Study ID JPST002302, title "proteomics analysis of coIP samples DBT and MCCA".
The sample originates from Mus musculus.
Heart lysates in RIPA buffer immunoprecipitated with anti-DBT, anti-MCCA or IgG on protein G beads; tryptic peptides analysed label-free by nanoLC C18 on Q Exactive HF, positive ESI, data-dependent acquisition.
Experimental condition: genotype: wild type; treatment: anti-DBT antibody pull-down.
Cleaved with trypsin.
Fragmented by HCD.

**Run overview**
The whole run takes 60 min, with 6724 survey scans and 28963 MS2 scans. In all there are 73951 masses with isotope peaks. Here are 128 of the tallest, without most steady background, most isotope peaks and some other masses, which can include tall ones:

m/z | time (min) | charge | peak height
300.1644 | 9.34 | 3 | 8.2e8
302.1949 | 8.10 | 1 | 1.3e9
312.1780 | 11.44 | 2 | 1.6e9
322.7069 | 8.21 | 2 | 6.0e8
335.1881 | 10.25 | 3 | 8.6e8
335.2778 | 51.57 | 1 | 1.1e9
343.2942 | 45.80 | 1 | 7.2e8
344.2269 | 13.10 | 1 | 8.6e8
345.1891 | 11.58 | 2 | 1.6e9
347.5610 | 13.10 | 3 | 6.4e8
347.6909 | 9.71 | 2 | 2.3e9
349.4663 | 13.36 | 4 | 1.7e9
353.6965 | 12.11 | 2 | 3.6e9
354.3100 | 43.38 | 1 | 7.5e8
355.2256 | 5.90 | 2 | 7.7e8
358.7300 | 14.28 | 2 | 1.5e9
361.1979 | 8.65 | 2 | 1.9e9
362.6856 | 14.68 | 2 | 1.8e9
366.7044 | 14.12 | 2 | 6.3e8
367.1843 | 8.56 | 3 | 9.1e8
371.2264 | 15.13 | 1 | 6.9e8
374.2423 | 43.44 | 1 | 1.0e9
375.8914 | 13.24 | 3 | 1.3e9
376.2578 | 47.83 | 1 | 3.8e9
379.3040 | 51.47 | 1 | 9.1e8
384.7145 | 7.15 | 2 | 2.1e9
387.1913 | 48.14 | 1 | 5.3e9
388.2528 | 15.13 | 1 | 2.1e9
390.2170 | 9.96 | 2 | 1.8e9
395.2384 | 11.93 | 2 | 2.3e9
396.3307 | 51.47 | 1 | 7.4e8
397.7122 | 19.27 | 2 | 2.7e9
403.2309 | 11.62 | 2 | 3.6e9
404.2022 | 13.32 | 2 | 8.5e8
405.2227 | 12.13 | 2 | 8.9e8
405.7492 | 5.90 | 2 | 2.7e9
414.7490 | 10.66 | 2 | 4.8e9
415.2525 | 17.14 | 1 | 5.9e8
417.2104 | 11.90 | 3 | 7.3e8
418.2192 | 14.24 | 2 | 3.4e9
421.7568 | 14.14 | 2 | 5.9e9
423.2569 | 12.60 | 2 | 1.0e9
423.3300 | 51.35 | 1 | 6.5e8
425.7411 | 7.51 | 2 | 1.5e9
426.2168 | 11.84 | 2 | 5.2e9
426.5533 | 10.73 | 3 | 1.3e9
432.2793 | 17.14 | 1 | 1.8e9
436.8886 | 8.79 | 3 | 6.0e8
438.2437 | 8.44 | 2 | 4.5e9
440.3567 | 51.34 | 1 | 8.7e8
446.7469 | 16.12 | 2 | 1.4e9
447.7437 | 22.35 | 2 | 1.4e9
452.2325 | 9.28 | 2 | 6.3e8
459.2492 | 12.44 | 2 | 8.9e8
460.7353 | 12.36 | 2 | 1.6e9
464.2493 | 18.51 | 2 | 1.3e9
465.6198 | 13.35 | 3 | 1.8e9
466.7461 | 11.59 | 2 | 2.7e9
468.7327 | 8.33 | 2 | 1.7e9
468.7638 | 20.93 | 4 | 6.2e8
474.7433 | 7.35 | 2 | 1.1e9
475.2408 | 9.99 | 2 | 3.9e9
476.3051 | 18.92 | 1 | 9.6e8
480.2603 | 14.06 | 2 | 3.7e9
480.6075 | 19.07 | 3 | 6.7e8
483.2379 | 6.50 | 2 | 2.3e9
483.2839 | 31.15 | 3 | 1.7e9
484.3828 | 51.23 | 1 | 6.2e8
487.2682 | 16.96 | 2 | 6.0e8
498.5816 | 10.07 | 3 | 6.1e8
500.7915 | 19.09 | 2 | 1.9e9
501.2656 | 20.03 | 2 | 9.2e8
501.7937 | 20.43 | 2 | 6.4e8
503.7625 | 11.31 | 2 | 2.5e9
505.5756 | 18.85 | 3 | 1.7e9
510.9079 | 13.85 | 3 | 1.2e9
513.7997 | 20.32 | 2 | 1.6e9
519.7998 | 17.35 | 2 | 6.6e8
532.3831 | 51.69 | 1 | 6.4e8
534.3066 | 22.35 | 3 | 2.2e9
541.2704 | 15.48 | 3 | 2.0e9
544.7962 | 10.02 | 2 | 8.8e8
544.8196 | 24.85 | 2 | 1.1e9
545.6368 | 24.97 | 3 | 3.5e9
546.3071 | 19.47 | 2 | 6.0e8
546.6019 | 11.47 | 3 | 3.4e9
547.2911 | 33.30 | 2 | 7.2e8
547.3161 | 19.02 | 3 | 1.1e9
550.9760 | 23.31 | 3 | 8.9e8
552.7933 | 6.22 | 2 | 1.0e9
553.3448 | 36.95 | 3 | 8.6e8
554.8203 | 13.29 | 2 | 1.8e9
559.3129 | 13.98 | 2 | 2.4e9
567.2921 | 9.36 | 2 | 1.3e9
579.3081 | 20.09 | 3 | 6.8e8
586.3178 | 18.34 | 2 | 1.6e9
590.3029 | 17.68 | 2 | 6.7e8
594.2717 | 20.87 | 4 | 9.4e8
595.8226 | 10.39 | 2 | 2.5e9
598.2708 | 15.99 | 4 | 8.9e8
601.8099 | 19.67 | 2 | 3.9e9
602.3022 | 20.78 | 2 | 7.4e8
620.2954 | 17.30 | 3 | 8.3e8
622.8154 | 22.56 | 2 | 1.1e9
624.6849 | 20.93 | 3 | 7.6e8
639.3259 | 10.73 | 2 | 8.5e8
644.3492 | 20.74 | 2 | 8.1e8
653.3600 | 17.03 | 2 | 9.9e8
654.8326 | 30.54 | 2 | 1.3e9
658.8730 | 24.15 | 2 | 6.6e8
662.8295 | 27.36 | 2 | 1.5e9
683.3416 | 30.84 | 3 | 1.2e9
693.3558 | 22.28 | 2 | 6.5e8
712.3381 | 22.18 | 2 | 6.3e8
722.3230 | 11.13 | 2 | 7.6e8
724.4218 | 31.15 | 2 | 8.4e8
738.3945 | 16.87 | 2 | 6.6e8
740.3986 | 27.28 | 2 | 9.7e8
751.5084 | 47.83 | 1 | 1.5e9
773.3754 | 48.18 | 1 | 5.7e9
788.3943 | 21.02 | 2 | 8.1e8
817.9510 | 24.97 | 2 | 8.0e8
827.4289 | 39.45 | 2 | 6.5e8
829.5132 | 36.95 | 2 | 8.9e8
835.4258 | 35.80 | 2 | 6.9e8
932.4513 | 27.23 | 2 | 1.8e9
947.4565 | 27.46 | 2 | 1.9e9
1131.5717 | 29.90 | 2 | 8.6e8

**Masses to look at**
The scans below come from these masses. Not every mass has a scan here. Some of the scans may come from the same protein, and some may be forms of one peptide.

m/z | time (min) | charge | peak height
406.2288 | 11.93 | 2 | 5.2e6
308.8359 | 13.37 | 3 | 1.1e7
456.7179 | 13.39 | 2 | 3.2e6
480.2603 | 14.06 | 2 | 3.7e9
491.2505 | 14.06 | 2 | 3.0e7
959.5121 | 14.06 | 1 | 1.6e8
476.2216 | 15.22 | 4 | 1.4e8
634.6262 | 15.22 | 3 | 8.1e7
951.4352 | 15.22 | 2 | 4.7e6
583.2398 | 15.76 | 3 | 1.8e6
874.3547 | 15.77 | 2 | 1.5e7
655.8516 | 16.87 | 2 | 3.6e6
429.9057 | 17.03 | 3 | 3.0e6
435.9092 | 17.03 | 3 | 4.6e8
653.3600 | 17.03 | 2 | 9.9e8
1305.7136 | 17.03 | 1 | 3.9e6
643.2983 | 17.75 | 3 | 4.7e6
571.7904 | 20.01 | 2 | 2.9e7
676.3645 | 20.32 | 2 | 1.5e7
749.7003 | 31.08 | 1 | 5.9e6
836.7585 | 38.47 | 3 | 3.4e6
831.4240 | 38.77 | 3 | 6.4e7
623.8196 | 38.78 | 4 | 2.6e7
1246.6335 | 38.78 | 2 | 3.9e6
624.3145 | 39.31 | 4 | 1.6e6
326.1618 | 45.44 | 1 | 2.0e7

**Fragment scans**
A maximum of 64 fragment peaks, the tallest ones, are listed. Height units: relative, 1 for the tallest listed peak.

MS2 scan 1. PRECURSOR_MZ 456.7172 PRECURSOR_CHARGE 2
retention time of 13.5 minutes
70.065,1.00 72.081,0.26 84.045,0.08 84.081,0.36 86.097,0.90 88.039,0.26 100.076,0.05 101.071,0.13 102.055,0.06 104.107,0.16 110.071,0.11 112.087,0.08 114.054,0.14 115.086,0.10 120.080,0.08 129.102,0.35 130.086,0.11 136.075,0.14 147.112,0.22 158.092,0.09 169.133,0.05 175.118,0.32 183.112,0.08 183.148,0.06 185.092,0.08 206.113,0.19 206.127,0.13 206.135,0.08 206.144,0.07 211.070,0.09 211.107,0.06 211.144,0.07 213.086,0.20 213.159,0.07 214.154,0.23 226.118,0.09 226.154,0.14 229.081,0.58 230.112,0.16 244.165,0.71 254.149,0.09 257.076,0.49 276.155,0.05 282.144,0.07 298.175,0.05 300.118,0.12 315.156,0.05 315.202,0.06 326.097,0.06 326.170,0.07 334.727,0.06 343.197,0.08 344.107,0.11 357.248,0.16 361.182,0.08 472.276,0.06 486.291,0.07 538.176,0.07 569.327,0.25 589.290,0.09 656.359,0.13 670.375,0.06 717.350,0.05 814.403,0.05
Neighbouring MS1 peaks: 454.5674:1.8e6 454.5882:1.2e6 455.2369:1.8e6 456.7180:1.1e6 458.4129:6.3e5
Top candidate: (+26.02)-DDSPDLPK
Chance of being right: 85%
Alternatives: something else (15%)
Protein: Albumin (ALB, P02769, Bos taurus), a common contaminant
What each peak is: imm P (70.065); imm K-17 (84.081); imm L/I (86.097); imm D (88.039); a(1) (114.054); y(1)-18 (129.102); y(1)-17 (130.086); y(1) (147.112); int(LP-28) (183.148); int(SP) (185.092); int(LP) (211.144); int(PD) (213.086); y(2)-18 (226.154); a(2) (229.081); y(2) (244.165); b(2) (257.076); int(DSP) (300.118); b(3)-18 (326.097); int(PDL) (326.170); b(3) (344.107); y(3) (357.248); y(4) (472.276); b(5)-18 (538.176); y(5) (569.327); y(6) (656.359)

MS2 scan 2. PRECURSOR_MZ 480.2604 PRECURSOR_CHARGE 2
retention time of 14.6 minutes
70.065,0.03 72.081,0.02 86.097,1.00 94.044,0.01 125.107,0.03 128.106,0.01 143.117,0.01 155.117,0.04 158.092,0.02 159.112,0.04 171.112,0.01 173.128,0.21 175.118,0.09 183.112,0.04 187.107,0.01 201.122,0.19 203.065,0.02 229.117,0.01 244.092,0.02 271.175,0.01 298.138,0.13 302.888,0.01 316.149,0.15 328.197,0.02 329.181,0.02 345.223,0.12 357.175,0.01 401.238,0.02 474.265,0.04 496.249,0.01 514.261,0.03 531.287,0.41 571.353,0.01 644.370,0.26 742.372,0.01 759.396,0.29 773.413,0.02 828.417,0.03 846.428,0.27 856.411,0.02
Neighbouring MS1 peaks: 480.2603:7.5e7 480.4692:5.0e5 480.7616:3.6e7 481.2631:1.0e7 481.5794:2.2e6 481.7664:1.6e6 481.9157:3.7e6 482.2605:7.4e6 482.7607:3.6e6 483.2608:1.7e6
Top candidate: LSDIGEGIR
Chance of being right: 99%
Alternatives: nothing close
Protein: Lipoamide acyltransferase component of branched-chain alpha-keto acid dehydrogenase complex, mitochondrial (Dbt, P53395)
What each peak is: imm L/I (86.097); int(IG-28) (143.117); y(1)-17 (158.092); int(IG) (171.112); a(2) (173.128); y(1) (175.118); b(2)-18 (183.112); b(2) (201.122); int(SD) (203.065); int(DI) (229.117); int(GEG) (244.092); y(2)-17 (271.175); b(3)-18 (298.138); b(3) (316.149); y(3)-17 (328.197); y(3) (345.223); int(IGEG) (357.175); y(4) (474.265); y(5)-17 (514.261); y(5) (531.287); y(6) (644.370); y(7)-17 (742.372); y(7) (759.396); y(8)-18 (828.417); y(8) (846.428)

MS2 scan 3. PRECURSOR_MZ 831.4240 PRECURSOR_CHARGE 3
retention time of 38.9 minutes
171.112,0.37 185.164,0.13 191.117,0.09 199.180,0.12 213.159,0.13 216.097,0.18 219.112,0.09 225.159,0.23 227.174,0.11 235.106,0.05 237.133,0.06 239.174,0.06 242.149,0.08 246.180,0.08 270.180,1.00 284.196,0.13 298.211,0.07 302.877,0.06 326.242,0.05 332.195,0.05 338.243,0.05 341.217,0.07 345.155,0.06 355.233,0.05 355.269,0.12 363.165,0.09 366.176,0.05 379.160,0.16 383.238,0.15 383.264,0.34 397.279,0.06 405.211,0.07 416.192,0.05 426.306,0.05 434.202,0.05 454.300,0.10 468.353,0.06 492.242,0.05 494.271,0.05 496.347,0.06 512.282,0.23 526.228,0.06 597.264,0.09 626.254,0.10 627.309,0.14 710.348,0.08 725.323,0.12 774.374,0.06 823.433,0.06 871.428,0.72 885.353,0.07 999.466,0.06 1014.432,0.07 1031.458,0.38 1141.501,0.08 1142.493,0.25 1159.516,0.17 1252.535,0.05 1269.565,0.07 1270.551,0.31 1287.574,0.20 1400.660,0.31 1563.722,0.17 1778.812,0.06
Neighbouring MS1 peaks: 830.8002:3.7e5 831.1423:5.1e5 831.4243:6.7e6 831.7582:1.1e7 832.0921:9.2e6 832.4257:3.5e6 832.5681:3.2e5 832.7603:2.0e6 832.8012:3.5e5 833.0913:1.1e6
Top candidate: GLVLIAFSQYLQQC(+57.02)PFDEHVK
Chance of being right: 99%
Alternatives: nothing close
Protein: Albumin (ALB, P02769, Bos taurus), a common contaminant
What each peak is: b(2) (171.112); int(LV-28) (185.164); int(AF-28) (191.117); int(LI-28) (199.180); int(LV) (213.159); int(SQ) (216.097); int(AF) (219.112); int(LI) (227.174); int(FS) (235.106); int(HV) (237.133); int(LQ) (242.149); y(2) (246.180); b(3) (270.180); int(LIA) (298.211); int(LVL) (326.242); int(IAF) (332.195); int(FSQ-18) (345.155); a(4) (355.269); int(FSQ) (363.165); int(EHV) (366.176); int(SQY) (379.160); y(3) (383.238); b(4) (383.264); int(VLIA) (397.279); int(QYL) (405.211); int(AFSQ) (434.202); a(5) (468.353); int(SQYL) (492.242); y(4)-18 (494.271); b(5) (496.347); y(4) (512.282); int(FSQY) (526.228); int(PFDEH) (626.254); y(5) (627.309); int(PFDEHV) (725.323); y(6) (774.374); y(7) (871.428); y(8)-17 (1014.432); y(8) (1031.458); y(9)-18 (1141.501); y(9)-17 (1142.493); y(9) (1159.516); y(10)-18 (1269.565); y(10)-17 (1270.551); y(10) (1287.574); y(11) (1400.660); y(12) (1563.722); y(14) (1778.812)

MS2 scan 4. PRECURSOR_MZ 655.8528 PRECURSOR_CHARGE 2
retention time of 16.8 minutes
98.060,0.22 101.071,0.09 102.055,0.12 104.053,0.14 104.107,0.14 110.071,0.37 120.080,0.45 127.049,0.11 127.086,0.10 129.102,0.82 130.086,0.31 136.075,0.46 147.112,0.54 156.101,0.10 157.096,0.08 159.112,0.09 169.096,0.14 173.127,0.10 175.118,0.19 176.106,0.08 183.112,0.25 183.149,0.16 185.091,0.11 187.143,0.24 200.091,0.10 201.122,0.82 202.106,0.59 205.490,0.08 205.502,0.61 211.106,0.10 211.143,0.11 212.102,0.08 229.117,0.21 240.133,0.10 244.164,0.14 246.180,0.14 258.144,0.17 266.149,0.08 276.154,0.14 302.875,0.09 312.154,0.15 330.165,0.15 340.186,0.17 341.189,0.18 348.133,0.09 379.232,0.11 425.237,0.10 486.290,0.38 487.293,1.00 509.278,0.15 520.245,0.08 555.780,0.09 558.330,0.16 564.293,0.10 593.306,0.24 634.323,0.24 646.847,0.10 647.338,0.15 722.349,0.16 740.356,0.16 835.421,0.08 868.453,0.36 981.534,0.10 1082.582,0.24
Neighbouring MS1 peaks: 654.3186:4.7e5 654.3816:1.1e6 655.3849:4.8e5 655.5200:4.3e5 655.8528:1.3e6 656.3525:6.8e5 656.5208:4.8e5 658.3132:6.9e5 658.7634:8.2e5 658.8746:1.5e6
Top candidate: EVTIKEW(+15.99)YVK
Chance of being right: 70%
Alternatives: something else (30%)
Protein: Lipoamide acyltransferase component of branched-chain alpha-keto acid dehydrogenase complex, mitochondrial (Dbt, P53395), if the peptide is right
What each peak is: a(1) (102.055); y(1)-18 (129.102); y(1)-17 (130.086); imm Y (136.075); y(1) (147.112); a(2) (201.122); b(2)-18 (211.106); b(2) (229.117); y(2) (246.180); b(3)-18 (312.154); b(3) (330.165); b(4)-18 (425.237); y(4)-18 (593.306); prec-18^2 (646.847); prec-17^2 (647.338); y(5)-18 (722.349); y(5) (740.356); y(6) (868.453); y(7) (981.534); y(8) (1082.582)

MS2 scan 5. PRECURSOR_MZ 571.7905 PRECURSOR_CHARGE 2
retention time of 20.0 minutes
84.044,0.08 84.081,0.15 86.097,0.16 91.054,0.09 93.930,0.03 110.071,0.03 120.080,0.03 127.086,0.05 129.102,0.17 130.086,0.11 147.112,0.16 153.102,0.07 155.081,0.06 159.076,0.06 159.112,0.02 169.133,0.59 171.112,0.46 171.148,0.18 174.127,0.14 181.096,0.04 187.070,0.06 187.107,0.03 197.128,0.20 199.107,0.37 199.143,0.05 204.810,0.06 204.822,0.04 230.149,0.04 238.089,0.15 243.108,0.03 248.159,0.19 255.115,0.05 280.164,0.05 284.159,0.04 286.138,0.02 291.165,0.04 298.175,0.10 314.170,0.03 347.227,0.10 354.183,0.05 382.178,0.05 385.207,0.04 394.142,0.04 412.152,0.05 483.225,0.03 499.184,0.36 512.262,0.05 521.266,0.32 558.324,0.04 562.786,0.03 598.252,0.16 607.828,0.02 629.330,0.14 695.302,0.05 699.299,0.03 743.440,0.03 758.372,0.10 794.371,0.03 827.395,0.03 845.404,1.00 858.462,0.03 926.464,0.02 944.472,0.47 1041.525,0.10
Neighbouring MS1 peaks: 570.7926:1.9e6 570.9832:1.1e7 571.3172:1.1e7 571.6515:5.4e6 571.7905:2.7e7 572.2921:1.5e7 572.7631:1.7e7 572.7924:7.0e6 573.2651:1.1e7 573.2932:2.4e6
Top candidate: TPVSFTEHPK
Chance of being right: 75%
Alternatives: something else (25%)
What each peak is: imm E-18 (84.044); imm K-17 (84.081); imm H (110.071); imm F (120.080); y(1)-18 (129.102); y(1)-17 (130.086); y(1) (147.112); int(VS-28) (159.112); int(PV-28) (169.133); a(2) (171.112); b(2)-18 (181.096); int(VS) (187.107); int(PV) (197.128); b(2) (199.107); b(3)-18 (280.164); int(PVS) (284.159); b(3) (298.175); b(4) (385.207); y(9)-18^2 (512.262); y(9)^2 (521.266); prec-18^2 (562.786); y(6) (758.372); y(7)-18 (827.395); y(7) (845.404); y(8)-18 (926.464); y(8) (944.472); y(9) (1041.525)

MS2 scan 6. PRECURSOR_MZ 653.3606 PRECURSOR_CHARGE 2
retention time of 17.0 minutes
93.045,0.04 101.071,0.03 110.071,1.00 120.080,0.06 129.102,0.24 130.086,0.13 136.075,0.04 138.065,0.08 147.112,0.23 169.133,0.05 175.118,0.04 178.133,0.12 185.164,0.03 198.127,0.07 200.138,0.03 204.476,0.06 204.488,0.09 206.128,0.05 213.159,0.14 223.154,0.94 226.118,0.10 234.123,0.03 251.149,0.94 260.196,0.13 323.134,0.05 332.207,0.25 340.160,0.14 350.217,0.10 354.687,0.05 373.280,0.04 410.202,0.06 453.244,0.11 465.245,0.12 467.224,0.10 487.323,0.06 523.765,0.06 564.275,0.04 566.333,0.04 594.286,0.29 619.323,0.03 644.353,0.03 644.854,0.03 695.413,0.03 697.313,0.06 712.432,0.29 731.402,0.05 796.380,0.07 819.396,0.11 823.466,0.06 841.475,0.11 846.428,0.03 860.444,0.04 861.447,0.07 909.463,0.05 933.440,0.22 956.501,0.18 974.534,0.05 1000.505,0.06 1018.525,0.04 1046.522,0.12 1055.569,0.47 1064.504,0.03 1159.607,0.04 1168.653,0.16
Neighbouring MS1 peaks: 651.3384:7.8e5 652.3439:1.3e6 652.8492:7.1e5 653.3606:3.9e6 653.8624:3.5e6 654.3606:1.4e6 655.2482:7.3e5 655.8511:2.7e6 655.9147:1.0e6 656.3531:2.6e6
Top candidate: HLVDEPQNLIK
Chance of being right: 99%
Alternatives: nothing close
Protein: Albumin (ALB, P02769, Bos taurus), a common contaminant
What each peak is: imm Q (101.071); imm H (110.071); y(1)-18 (129.102); y(1)-17 (130.086); y(1) (147.112); int(LV-28) (185.164); int(LV) (213.159); a(2) (223.154); int(PQ) (226.118); b(2) (251.149); y(2) (260.196); b(3)-18 (332.207); int(PQN) (340.160); b(3) (350.217); y(3) (373.280); b(7)^2 (410.202); int(PQNL) (453.244); b(4) (465.245); b(8)^2 (467.224); y(4) (487.323); b(9)^2 (523.765); b(5) (594.286); prec-18^2 (644.353); prec-18^2 M+1 (644.854); y(6)-17 (695.413); y(6) (712.432); b(7) (819.396); y(7)-18 (823.466); y(7) (841.475); b(8) (933.440); y(8) (956.501); a(9) (1018.525); b(9) (1046.522); y(9) (1055.569); b(10) (1159.607); y(10) (1168.653)

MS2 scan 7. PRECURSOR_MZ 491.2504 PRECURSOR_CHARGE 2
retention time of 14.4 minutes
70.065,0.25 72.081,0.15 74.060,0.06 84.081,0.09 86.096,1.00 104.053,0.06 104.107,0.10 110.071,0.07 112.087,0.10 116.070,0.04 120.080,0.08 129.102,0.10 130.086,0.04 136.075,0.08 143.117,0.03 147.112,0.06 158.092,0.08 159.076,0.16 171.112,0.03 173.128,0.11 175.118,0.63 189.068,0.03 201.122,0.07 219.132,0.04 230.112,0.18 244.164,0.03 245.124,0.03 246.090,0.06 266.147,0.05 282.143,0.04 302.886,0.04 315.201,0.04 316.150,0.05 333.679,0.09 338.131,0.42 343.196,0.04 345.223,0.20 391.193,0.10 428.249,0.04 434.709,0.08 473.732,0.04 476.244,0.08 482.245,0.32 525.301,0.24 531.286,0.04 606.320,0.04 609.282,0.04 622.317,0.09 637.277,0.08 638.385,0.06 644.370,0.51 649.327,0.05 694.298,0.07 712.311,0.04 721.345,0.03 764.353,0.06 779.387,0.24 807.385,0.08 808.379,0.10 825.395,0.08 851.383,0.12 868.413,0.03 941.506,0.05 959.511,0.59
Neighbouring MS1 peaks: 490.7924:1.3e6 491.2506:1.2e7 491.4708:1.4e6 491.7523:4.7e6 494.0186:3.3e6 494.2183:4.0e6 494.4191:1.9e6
Against scan 2, this peptide measures about 21.98 Da heavier. The peaks in common include scan 2's b(2), y(1), y(3), y(5) and y(6). Shifted by that mass: that scan's b(3) to 338.131, y(8) to 868.413.
Top candidate: LSDIGEGIR, carrying a sodium ion in place of a proton (+21.982 Da) at an undetermined site
Chance of being right: 90%
Alternatives: nothing close
Protein: Lipoamide acyltransferase component of branched-chain alpha-keto acid dehydrogenase complex, mitochondrial (Dbt, P53395)
What each peak is: imm L/I (86.096); imm R-17 (112.087); int(IG-28) (143.117); y(1)-17 (158.092); int(IG) (171.112); a(2) (173.128); y(1) (175.118); b(2) (201.122); y(5)^2 (266.147); b(3) (338.131); y(3) (345.223); y(7)^2 (391.193); y(8)^2 (434.709); prec-18^2 (482.245); y(5) (531.286); a(6) (609.282); b(6) (637.277); y(6) (644.370); b(7) (694.298); y(7)-17 (764.353); a(8) (779.387); b(8) (807.385); y(8)-17 (851.383); y(8) (868.413)

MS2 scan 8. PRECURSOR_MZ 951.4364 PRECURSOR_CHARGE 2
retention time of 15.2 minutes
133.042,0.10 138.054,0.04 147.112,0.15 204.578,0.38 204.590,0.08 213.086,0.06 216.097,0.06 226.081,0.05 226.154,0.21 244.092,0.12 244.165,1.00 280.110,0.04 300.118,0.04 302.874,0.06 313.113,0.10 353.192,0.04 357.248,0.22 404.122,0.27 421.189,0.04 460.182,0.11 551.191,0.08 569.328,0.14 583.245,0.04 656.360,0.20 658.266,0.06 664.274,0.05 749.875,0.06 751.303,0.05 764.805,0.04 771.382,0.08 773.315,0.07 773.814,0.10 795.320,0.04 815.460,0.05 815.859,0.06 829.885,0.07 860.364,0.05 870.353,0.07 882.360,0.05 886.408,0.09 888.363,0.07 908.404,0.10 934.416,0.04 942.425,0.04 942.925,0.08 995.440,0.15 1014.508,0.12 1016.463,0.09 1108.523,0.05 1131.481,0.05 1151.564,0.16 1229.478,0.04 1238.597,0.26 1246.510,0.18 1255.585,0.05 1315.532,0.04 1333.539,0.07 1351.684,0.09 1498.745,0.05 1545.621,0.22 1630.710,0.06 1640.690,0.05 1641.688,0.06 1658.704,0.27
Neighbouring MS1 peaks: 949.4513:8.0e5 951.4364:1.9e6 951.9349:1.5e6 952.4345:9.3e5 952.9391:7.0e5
Relative to scan 1, this peptide measures about 989.44 Da heavier. Shared peaks include that scan's y(1), y(2), y(3), y(5) and y(6). Shifted by that mass: scan 1's b(2) to 1246.510 (b(10) here), b(3) to 1333.539 (b(11) here).
Top candidate: NEC(+57.02)FLSHKDDSPDLPK
Chance of being right: 99%
Alternatives: nothing close
Protein: Albumin (ALB, P02769, Bos taurus), a common contaminant
What each peak is: imm C(cam) (133.042); y(1) (147.112); int(PD) (213.086); a(2) (216.097); b(2)-18 (226.081); y(2)-18 (226.154); b(2) (244.092); y(2) (244.165); int(DSP) (300.118); int(SHK) (353.192); y(3) (357.248); b(3) (404.122); int(C(+57.02)FL) (421.189); b(4) (551.191); y(5) (569.328); y(6) (656.360); b(11)-18^2 (658.266); b(5) (664.274); y(13)^2 (749.875); b(6) (751.303); b(13)-17^2 (764.805); y(7) (771.382); b(13)^2 (773.315); b(13)^2 M+1 (773.814); y(14)^2 (829.885); a(7) (860.364); b(7)-18 (870.353); y(8) (886.408); b(7) (888.363); prec-18^2 (942.425); prec-17^2 (942.925); y(9) (1014.508); b(8) (1016.463); b(9) (1131.481); y(10) (1151.564); b(10)-17 (1229.478); y(11) (1238.597); b(10) (1246.510); b(11)-18 (1315.532); b(11) (1333.539); y(12) (1351.684); y(13) (1498.745); b(13) (1545.621); a(14) (1630.710); b(14)-18 (1640.690); b(14)-17 (1641.688); b(14) (1658.704)

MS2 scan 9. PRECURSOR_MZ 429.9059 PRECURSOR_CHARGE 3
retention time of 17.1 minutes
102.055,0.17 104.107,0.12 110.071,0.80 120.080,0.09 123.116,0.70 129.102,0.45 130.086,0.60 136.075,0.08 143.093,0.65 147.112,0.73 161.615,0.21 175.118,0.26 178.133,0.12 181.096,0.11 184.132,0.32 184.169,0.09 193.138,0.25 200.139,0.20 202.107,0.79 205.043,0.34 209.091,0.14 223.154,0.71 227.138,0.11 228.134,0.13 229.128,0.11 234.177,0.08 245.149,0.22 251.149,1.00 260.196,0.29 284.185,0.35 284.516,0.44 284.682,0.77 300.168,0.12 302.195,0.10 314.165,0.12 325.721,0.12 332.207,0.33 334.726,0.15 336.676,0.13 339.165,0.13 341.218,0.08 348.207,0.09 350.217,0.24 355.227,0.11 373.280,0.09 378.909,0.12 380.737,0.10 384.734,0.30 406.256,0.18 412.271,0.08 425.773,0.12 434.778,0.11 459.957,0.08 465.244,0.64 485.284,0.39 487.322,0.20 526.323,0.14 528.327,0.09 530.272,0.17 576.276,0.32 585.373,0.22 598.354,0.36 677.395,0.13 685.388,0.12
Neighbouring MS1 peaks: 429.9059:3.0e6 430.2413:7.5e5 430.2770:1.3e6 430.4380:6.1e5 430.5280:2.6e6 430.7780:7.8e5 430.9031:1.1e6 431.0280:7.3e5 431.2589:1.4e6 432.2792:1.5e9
Compared with scan 6, the neutral mass is about 18.01 Da lighter. Shared peaks include scan 6's b(2), b(3), b(4), y(1), y(2), y(3) and y(4). Moved by the same mass: scan 6's b(5) to 576.276.
Top candidate: HLVDE(-18.01)PQNLIK
Chance of being right: 85%
Alternatives: something else (15%)
Protein: Albumin (ALB, P02769, Bos taurus), a common contaminant
What each peak is: imm H (110.071); y(1)-18 (129.102); y(1)-17 (130.086); y(1) (147.112); a(2) (223.154); b(2) (251.149); y(2) (260.196); b(3)-18 (332.207); int(NLI) (341.218); y(6)-17^2 (348.207); b(3) (350.217); y(3) (373.280); b(4) (465.244); y(4) (487.322); b(5) (576.276); y(5)-17 (598.354)

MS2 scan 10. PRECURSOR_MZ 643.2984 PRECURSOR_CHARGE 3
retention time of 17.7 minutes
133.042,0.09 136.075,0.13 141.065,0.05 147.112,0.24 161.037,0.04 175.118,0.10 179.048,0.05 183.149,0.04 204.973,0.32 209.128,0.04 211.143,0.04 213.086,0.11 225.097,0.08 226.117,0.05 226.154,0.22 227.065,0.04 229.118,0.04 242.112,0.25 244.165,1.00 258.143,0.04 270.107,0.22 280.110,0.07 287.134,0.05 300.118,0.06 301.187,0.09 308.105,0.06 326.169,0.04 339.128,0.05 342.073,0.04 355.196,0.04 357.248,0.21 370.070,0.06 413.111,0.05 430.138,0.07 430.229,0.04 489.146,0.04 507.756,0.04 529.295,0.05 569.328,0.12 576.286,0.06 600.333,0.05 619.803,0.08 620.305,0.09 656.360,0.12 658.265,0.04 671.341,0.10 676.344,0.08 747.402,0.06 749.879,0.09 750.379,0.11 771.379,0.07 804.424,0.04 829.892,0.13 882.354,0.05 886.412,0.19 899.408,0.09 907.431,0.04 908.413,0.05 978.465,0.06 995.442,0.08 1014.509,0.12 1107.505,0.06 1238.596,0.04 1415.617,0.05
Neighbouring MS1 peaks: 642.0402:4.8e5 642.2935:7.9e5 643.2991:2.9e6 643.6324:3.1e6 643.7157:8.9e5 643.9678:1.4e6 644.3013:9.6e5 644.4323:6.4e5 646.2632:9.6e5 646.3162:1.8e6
Compared with scan 8, the neutral mass is about 26.02 Da heavier. Recurring here: scan 8's y(5), y(6), y(7), y(8), y(9), y(11), y(13)^2 and y(14)^2. Moved by the same mass: that scan's b(2) to 270.107, b(3) to 430.138.
Top candidate: (+26.02)-NEC(+57.02)FLSHKDDSPDLPK
Chance of being right: 85%
Alternatives: something else (15%)
Protein: Albumin (ALB, P02769, Bos taurus), a common contaminant
What each peak is: imm C(cam) (133.042); b(1) (141.065); y(1) (147.112); int(LP-28) (183.149); int(LP) (211.143); int(PD) (213.086); int(SH) (225.097); y(2)-18 (226.154); int(DL) (229.118); a(2) (242.112); y(2) (244.165); b(2) (270.107); int(C(+57.02)F-28) (280.110); int(DSP) (300.118); int(C(+57.02)F) (308.105); int(PDL) (326.169); y(3) (357.248); b(3)-17 (413.111); b(3) (430.138); y(9)^2 (507.756); y(5) (569.328); y(10)^2 (576.286); y(11)^2 (619.803); y(11)^2 M+1 (620.305); y(6) (656.360); y(12)^2 (676.344); y(13)^2 (749.879); y(13)^2 M+1 (750.379); y(7) (771.379); y(14)^2 (829.892); y(8) (886.412); y(9) (1014.509); y(11) (1238.596)

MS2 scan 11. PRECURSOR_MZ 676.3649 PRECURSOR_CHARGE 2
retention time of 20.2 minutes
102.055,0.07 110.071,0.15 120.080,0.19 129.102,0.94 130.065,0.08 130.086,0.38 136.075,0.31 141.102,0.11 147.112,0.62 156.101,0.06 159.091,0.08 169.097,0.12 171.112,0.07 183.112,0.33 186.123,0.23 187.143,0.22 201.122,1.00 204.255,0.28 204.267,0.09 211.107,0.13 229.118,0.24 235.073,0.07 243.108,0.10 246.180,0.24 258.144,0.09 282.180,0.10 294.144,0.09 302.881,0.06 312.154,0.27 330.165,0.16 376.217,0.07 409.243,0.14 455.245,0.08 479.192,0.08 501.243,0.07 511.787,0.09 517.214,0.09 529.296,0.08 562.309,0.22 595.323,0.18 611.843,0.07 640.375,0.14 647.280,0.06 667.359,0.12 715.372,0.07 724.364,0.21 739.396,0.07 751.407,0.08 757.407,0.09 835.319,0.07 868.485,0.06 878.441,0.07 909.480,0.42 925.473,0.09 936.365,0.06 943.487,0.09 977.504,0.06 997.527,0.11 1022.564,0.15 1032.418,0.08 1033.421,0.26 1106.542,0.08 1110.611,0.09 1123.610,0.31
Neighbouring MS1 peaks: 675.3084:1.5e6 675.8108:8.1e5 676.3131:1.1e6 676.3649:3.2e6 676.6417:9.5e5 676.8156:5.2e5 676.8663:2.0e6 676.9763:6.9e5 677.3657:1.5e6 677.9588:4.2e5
Top candidate: EVTIK(+57.02)EWYVK
Chance of being right: 75%
Alternatives: something else (25%)
Protein: Lipoamide acyltransferase component of branched-chain alpha-keto acid dehydrogenase complex, mitochondrial (Dbt, P53395), if the peptide is right
What each peak is: a(1) (102.055); y(1)-18 (129.102); y(1)-17 (130.086); imm Y (136.075); y(1) (147.112); imm W (159.091); a(2) (201.122); b(2)-18 (211.107); b(2) (229.118); y(2) (246.180); b(3)-18 (312.154); b(3) (330.165); y(3) (409.243); y(6)^2 (455.245); int(EWY) (479.192); int(K(+57.02)EW) (501.243); y(7)^2 (511.787); int(TIK(+57.02)E) (529.296); y(8)^2 (562.309); y(4) (595.323); y(9)^2 (611.843); prec-18^2 (667.359); y(5) (724.364); b(6)-18 (739.396); b(6) (757.407); y(6) (909.480); b(7)-18 (925.473); b(7) (943.487); y(7) (1022.564); b(8) (1106.542); y(8) (1123.610)

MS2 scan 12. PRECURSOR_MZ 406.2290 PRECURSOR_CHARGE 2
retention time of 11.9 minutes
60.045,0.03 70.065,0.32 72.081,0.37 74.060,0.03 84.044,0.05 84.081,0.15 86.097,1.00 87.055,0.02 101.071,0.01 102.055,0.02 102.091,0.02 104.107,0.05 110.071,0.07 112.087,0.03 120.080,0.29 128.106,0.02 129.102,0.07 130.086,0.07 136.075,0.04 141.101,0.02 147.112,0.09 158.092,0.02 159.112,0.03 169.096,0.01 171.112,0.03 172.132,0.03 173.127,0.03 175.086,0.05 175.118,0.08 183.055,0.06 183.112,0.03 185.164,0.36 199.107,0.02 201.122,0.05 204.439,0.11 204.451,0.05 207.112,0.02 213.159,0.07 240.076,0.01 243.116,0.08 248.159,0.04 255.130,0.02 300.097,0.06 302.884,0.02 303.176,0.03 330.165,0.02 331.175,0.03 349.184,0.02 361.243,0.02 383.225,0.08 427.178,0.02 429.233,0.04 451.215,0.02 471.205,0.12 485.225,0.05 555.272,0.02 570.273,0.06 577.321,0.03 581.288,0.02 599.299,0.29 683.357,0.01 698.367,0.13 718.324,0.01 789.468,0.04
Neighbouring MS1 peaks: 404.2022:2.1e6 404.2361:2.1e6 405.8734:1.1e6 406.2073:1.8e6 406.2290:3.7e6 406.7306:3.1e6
Top candidate: LVTDLTK + a sodium ion in place of a proton (+21.982 Da) (site open)
Chance of being right: 90%
Alternatives: nothing close
Protein: Albumin (ALB, P02769, Bos taurus), a common contaminant
What each peak is: imm V (72.081); imm T (74.060); imm K-17 (84.081); imm L/I (86.097); y(1)-18 (129.102); y(1)-17 (130.086); y(1) (147.112); int(VT-28) (173.127); int(VT-18) (183.112); a(2) (185.164); int(VT) (201.122); b(2) (213.159); y(2) (248.159); y(3) (361.243); b(4) (451.215); y(5)-18 (581.288); y(5) (599.299); y(6) (698.367)

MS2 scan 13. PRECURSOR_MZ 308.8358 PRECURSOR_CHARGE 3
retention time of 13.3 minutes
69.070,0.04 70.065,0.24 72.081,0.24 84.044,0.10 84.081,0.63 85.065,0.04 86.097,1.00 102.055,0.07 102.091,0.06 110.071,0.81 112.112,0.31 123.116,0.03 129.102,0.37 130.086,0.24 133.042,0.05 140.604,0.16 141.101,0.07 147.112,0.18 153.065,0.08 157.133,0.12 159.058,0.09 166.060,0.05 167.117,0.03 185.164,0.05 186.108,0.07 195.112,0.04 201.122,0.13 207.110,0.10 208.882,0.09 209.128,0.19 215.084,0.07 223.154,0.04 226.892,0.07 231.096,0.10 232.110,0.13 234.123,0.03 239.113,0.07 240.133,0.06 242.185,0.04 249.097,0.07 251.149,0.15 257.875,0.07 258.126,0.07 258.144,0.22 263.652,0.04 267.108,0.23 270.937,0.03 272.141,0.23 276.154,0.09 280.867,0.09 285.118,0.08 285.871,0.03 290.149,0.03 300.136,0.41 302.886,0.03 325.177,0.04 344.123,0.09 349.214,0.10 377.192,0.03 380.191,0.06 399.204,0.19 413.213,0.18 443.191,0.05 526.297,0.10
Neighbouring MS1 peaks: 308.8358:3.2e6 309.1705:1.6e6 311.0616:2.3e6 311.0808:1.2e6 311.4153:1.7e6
Top candidate: (+26.02)-LC(+57.02)VLHEK
Chance of being right: 90%
Alternatives: nothing close
Protein: Albumin (ALB, P02769, Bos taurus), a common contaminant
What each peak is: imm V (72.081); imm E-18 (84.044); imm K-17 (84.081); imm L/I (86.097); imm E (102.055); imm H (110.071); a(1) (112.112); y(1)-18 (129.102); y(1)-17 (130.086); imm C(cam) (133.042); y(1) (147.112); y(3)^2 (207.110); y(5)^3 (209.128); int(LH-28) (223.154); int(HE-28) (239.113); int(HE-18) (249.097); int(LH) (251.149); y(2)-18 (258.144); y(4)^2 (263.652); int(HE) (267.108); a(2) (272.141); y(2) (276.154); b(2) (300.136); b(5)^2 (325.177); int(LHE) (380.191); b(3) (399.204); y(3) (413.213); y(4) (526.297)

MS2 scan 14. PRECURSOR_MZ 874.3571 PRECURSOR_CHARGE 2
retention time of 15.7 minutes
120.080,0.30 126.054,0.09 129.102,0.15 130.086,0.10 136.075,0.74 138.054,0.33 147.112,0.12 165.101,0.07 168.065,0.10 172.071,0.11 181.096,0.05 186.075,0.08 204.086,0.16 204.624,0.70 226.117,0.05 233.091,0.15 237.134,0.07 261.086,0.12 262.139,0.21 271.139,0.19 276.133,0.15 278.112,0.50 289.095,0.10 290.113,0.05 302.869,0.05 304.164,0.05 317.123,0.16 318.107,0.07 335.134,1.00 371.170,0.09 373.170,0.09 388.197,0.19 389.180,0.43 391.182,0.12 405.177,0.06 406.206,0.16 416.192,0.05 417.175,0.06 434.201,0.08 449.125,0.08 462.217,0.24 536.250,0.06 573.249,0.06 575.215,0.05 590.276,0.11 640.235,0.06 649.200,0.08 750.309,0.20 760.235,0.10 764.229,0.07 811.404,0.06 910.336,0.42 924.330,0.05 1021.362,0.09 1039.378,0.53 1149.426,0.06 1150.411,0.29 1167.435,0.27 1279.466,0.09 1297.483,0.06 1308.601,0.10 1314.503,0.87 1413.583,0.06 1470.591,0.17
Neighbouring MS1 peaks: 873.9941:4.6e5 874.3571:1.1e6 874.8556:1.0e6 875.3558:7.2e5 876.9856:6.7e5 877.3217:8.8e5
Top candidate: YNGVFQEC(+57.02)C(+57.02)QAEDK
Chance of being right: 99%
Alternatives: nothing close
Protein: Albumin (ALB, P02769, Bos taurus), a common contaminant
What each peak is: imm F (120.080); y(1)-18 (129.102); y(1)-17 (130.086); imm Y (136.075); y(1) (147.112); int(NG) (172.071); b(2)-17 (261.086); y(2) (262.139); int(NGV) (271.139); int(FQ) (276.133); b(2) (278.112); int(C(+57.02)Q) (289.095); int(GVF) (304.164); b(3)-18 (317.123); b(3)-17 (318.107); b(3) (335.134); y(3)-18 (373.170); y(3) (391.182); int(FQE) (405.177); a(4) (406.206); b(4)-18 (416.192); b(4)-17 (417.175); b(4) (434.201); int(C(+57.02)C(+57.02)Q) (449.125); y(4) (462.217); y(5)-17 (573.249); y(9)-18^2 (575.215); y(5) (590.276); y(6) (750.309); y(7) (910.336); y(8)-18 (1021.362); y(8) (1039.378); y(9)-18 (1149.426); y(9)-17 (1150.411); y(9) (1167.435); y(10)-17 (1297.483); y(10) (1314.503); y(11) (1413.583); y(12) (1470.591)

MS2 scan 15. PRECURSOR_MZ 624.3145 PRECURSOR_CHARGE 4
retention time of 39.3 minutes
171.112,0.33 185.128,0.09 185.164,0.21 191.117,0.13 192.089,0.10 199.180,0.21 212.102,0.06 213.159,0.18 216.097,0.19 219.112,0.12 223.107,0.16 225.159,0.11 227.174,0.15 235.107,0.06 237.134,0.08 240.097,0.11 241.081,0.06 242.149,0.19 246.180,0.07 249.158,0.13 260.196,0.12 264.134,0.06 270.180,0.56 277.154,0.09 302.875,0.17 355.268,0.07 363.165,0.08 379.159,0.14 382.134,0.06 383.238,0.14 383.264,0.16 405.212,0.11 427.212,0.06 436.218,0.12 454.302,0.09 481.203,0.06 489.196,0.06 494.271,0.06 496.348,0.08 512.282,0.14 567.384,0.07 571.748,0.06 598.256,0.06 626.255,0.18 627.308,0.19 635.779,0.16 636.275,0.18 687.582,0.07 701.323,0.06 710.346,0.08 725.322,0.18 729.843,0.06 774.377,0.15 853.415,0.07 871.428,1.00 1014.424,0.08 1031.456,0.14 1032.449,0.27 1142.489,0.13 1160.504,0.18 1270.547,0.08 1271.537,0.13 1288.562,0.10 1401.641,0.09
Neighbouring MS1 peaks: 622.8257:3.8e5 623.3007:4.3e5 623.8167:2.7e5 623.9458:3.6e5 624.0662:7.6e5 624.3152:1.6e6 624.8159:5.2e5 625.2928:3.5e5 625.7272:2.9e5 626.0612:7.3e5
Top candidate: GLVLIAFSQYLQQ(+0.98)C(+57.02)PFDEHVK as its M+1 isotope
Chance of being right: 80%
Alternatives: GLVLIAFSQ(+0.98)YLQQ(+0.98)C(+57.02)PFDEHVK (5%)
The extra dalton could be deamidation or an isotope peak.
Protein: Albumin (ALB, P02769, Bos taurus), a common contaminant
What each peak is, assuming the first: b(2) (171.112); int(IA) (185.128); int(LV-28) (185.164); int(AF-28) (191.117); int(LI-28) (199.180); int(LV) (213.159); int(SQ) (216.097); int(AF) (219.112); int(LI) (227.174); int(FS) (235.107); int(HV) (237.134); int(LQ) (242.149); y(2) (246.180); int(YL-28) (249.158); b(3) (270.180); int(YL) (277.154); a(4) (355.268); int(FSQ) (363.165); int(SQY) (379.159); int(DEH) (382.134); y(3) (383.238); b(4) (383.264); int(QYL) (405.212); y(7)-18^2 (427.212); y(7)^2 (436.218); int(DEHV) (481.203); int(PFDE) (489.196); y(4)-18 (494.271); b(5) (496.348); y(4) (512.282); b(6) (567.384); y(9)-18^2 (571.748); int(PFDEH) (626.255); y(5) (627.308); y(10)-18^2 (635.779); y(10)-17^2 (636.275); y(11)^2 (701.323); int(PFDEHV) (725.322); y(6) (774.377); y(7)-18 (853.415); y(7) (871.428); y(8)-17 (1014.424); y(8) (1031.456); y(9)-18 (1142.489); y(9) (1160.504); y(10)-18 (1270.547); y(10)-17 (1271.537); y(10) (1288.562); y(11) (1401.641)

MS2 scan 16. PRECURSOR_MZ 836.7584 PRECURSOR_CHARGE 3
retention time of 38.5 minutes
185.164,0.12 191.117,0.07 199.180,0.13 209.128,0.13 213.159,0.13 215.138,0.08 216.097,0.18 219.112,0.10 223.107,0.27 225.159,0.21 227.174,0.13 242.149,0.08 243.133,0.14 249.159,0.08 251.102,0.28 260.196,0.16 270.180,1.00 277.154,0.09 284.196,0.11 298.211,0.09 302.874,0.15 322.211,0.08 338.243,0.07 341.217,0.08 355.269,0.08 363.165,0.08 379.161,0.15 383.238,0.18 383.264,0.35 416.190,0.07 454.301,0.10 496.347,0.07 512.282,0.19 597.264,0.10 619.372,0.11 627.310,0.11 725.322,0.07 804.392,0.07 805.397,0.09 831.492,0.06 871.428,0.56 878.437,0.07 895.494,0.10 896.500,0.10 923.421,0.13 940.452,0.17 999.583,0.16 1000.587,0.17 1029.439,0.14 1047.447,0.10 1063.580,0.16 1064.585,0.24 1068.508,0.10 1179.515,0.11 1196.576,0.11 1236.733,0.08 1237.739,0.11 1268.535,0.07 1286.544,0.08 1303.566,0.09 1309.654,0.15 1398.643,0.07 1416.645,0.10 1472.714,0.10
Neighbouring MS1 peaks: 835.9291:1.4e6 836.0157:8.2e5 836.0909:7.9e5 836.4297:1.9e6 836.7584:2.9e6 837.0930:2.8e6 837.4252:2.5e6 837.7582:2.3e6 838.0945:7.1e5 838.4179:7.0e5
Top candidate: GLVLIAFSQYLQQC(+57.02)P(+15.99)FDEHVK
Chance of being right: 30%
Alternatives: something else (70%)
Protein: Albumin (ALB, P02769, Bos taurus), a common contaminant, if the peptide is right
What each peak is: b(3) (270.180); int(LIA) (298.211); a(4) (355.269); int(FSQ) (363.165); int(SQY) (379.161); y(3) (383.238); b(4) (383.264); b(5) (496.347); y(4) (512.282); y(5) (627.310); y(8)-18 (1029.439); y(8) (1047.447); y(10)-17 (1286.544); y(10) (1303.566); y(11)-18 (1398.643); y(11) (1416.645)

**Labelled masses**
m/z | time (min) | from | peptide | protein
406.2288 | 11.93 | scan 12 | LVTDLTK plus a sodium ion in place of a proton (+21.982 Da), site not determined | ALB of Bos taurus, a contaminant
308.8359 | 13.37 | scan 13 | (+26.02)-LC(+57.02)VLHEK | ALB of Bos taurus, a contaminant
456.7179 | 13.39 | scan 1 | (+26.02)-DDSPDLPK | ALB of Bos taurus, a contaminant
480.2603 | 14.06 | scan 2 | LSDIGEGIR | Dbt
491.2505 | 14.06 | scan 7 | LSDIGEGIR plus a sodium ion in place of a proton (+21.982 Da), site not determined | Dbt
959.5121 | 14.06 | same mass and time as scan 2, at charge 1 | LSDIGEGIR | Dbt
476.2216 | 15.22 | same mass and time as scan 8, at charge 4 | NEC(+57.02)FLSHKDDSPDLPK | ALB of Bos taurus, a contaminant
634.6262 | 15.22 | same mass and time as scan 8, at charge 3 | NEC(+57.02)FLSHKDDSPDLPK | ALB of Bos taurus, a contaminant
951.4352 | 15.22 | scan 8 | NEC(+57.02)FLSHKDDSPDLPK | ALB of Bos taurus, a contaminant
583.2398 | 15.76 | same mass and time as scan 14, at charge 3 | YNGVFQEC(+57.02)C(+57.02)QAEDK | ALB of Bos taurus, a contaminant
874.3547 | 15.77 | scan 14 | YNGVFQEC(+57.02)C(+57.02)QAEDK | ALB of Bos taurus, a contaminant
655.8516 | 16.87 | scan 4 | EVTIKEW(+15.99)YVK (uncertain) | Dbt, if the peptide is right
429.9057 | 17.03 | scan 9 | HLVDE(-18.01)PQNLIK | ALB of Bos taurus, a contaminant
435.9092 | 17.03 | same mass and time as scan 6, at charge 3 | HLVDEPQNLIK | ALB of Bos taurus, a contaminant
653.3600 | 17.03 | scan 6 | HLVDEPQNLIK | ALB of Bos taurus, a contaminant
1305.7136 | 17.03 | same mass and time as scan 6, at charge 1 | HLVDEPQNLIK | ALB of Bos taurus, a contaminant
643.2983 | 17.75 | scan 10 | (+26.02)-NEC(+57.02)FLSHKDDSPDLPK | ALB of Bos taurus, a contaminant
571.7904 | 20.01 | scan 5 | TPVSFTEHPK (uncertain) | -
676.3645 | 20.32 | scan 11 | EVTIK(+57.02)EWYVK (uncertain) | Dbt, if the peptide is right
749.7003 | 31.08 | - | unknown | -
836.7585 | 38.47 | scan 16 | GLVLIAFSQYLQQC(+57.02)P(+15.99)FDEHVK (only a guess) | ALB of Bos taurus, a contaminant, if the peptide is right
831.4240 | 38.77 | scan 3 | GLVLIAFSQYLQQC(+57.02)PFDEHVK | ALB of Bos taurus, a contaminant
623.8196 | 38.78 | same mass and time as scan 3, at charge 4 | GLVLIAFSQYLQQC(+57.02)PFDEHVK | ALB of Bos taurus, a contaminant
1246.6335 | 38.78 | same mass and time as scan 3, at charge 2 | GLVLIAFSQYLQQC(+57.02)PFDEHVK | ALB of Bos taurus, a contaminant
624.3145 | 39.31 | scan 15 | GLVLIAFSQYLQQ(+0.98)C(+57.02)PFDEHVK as its M+1 isotope (uncertain) | ALB of Bos taurus, a contaminant
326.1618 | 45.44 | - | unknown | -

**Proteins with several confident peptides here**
- Scans 1, 3, 6, 8, 9, 10, 12, 13, 14 and 15: 7 peptides of Albumin (ALB, P02769, Bos taurus), a common contaminant. These scans cover residues 45-65, 123-138, 184-197, 257-263, 402-412 and 483-489 of its 607 residues. Scan 16 may belong here too.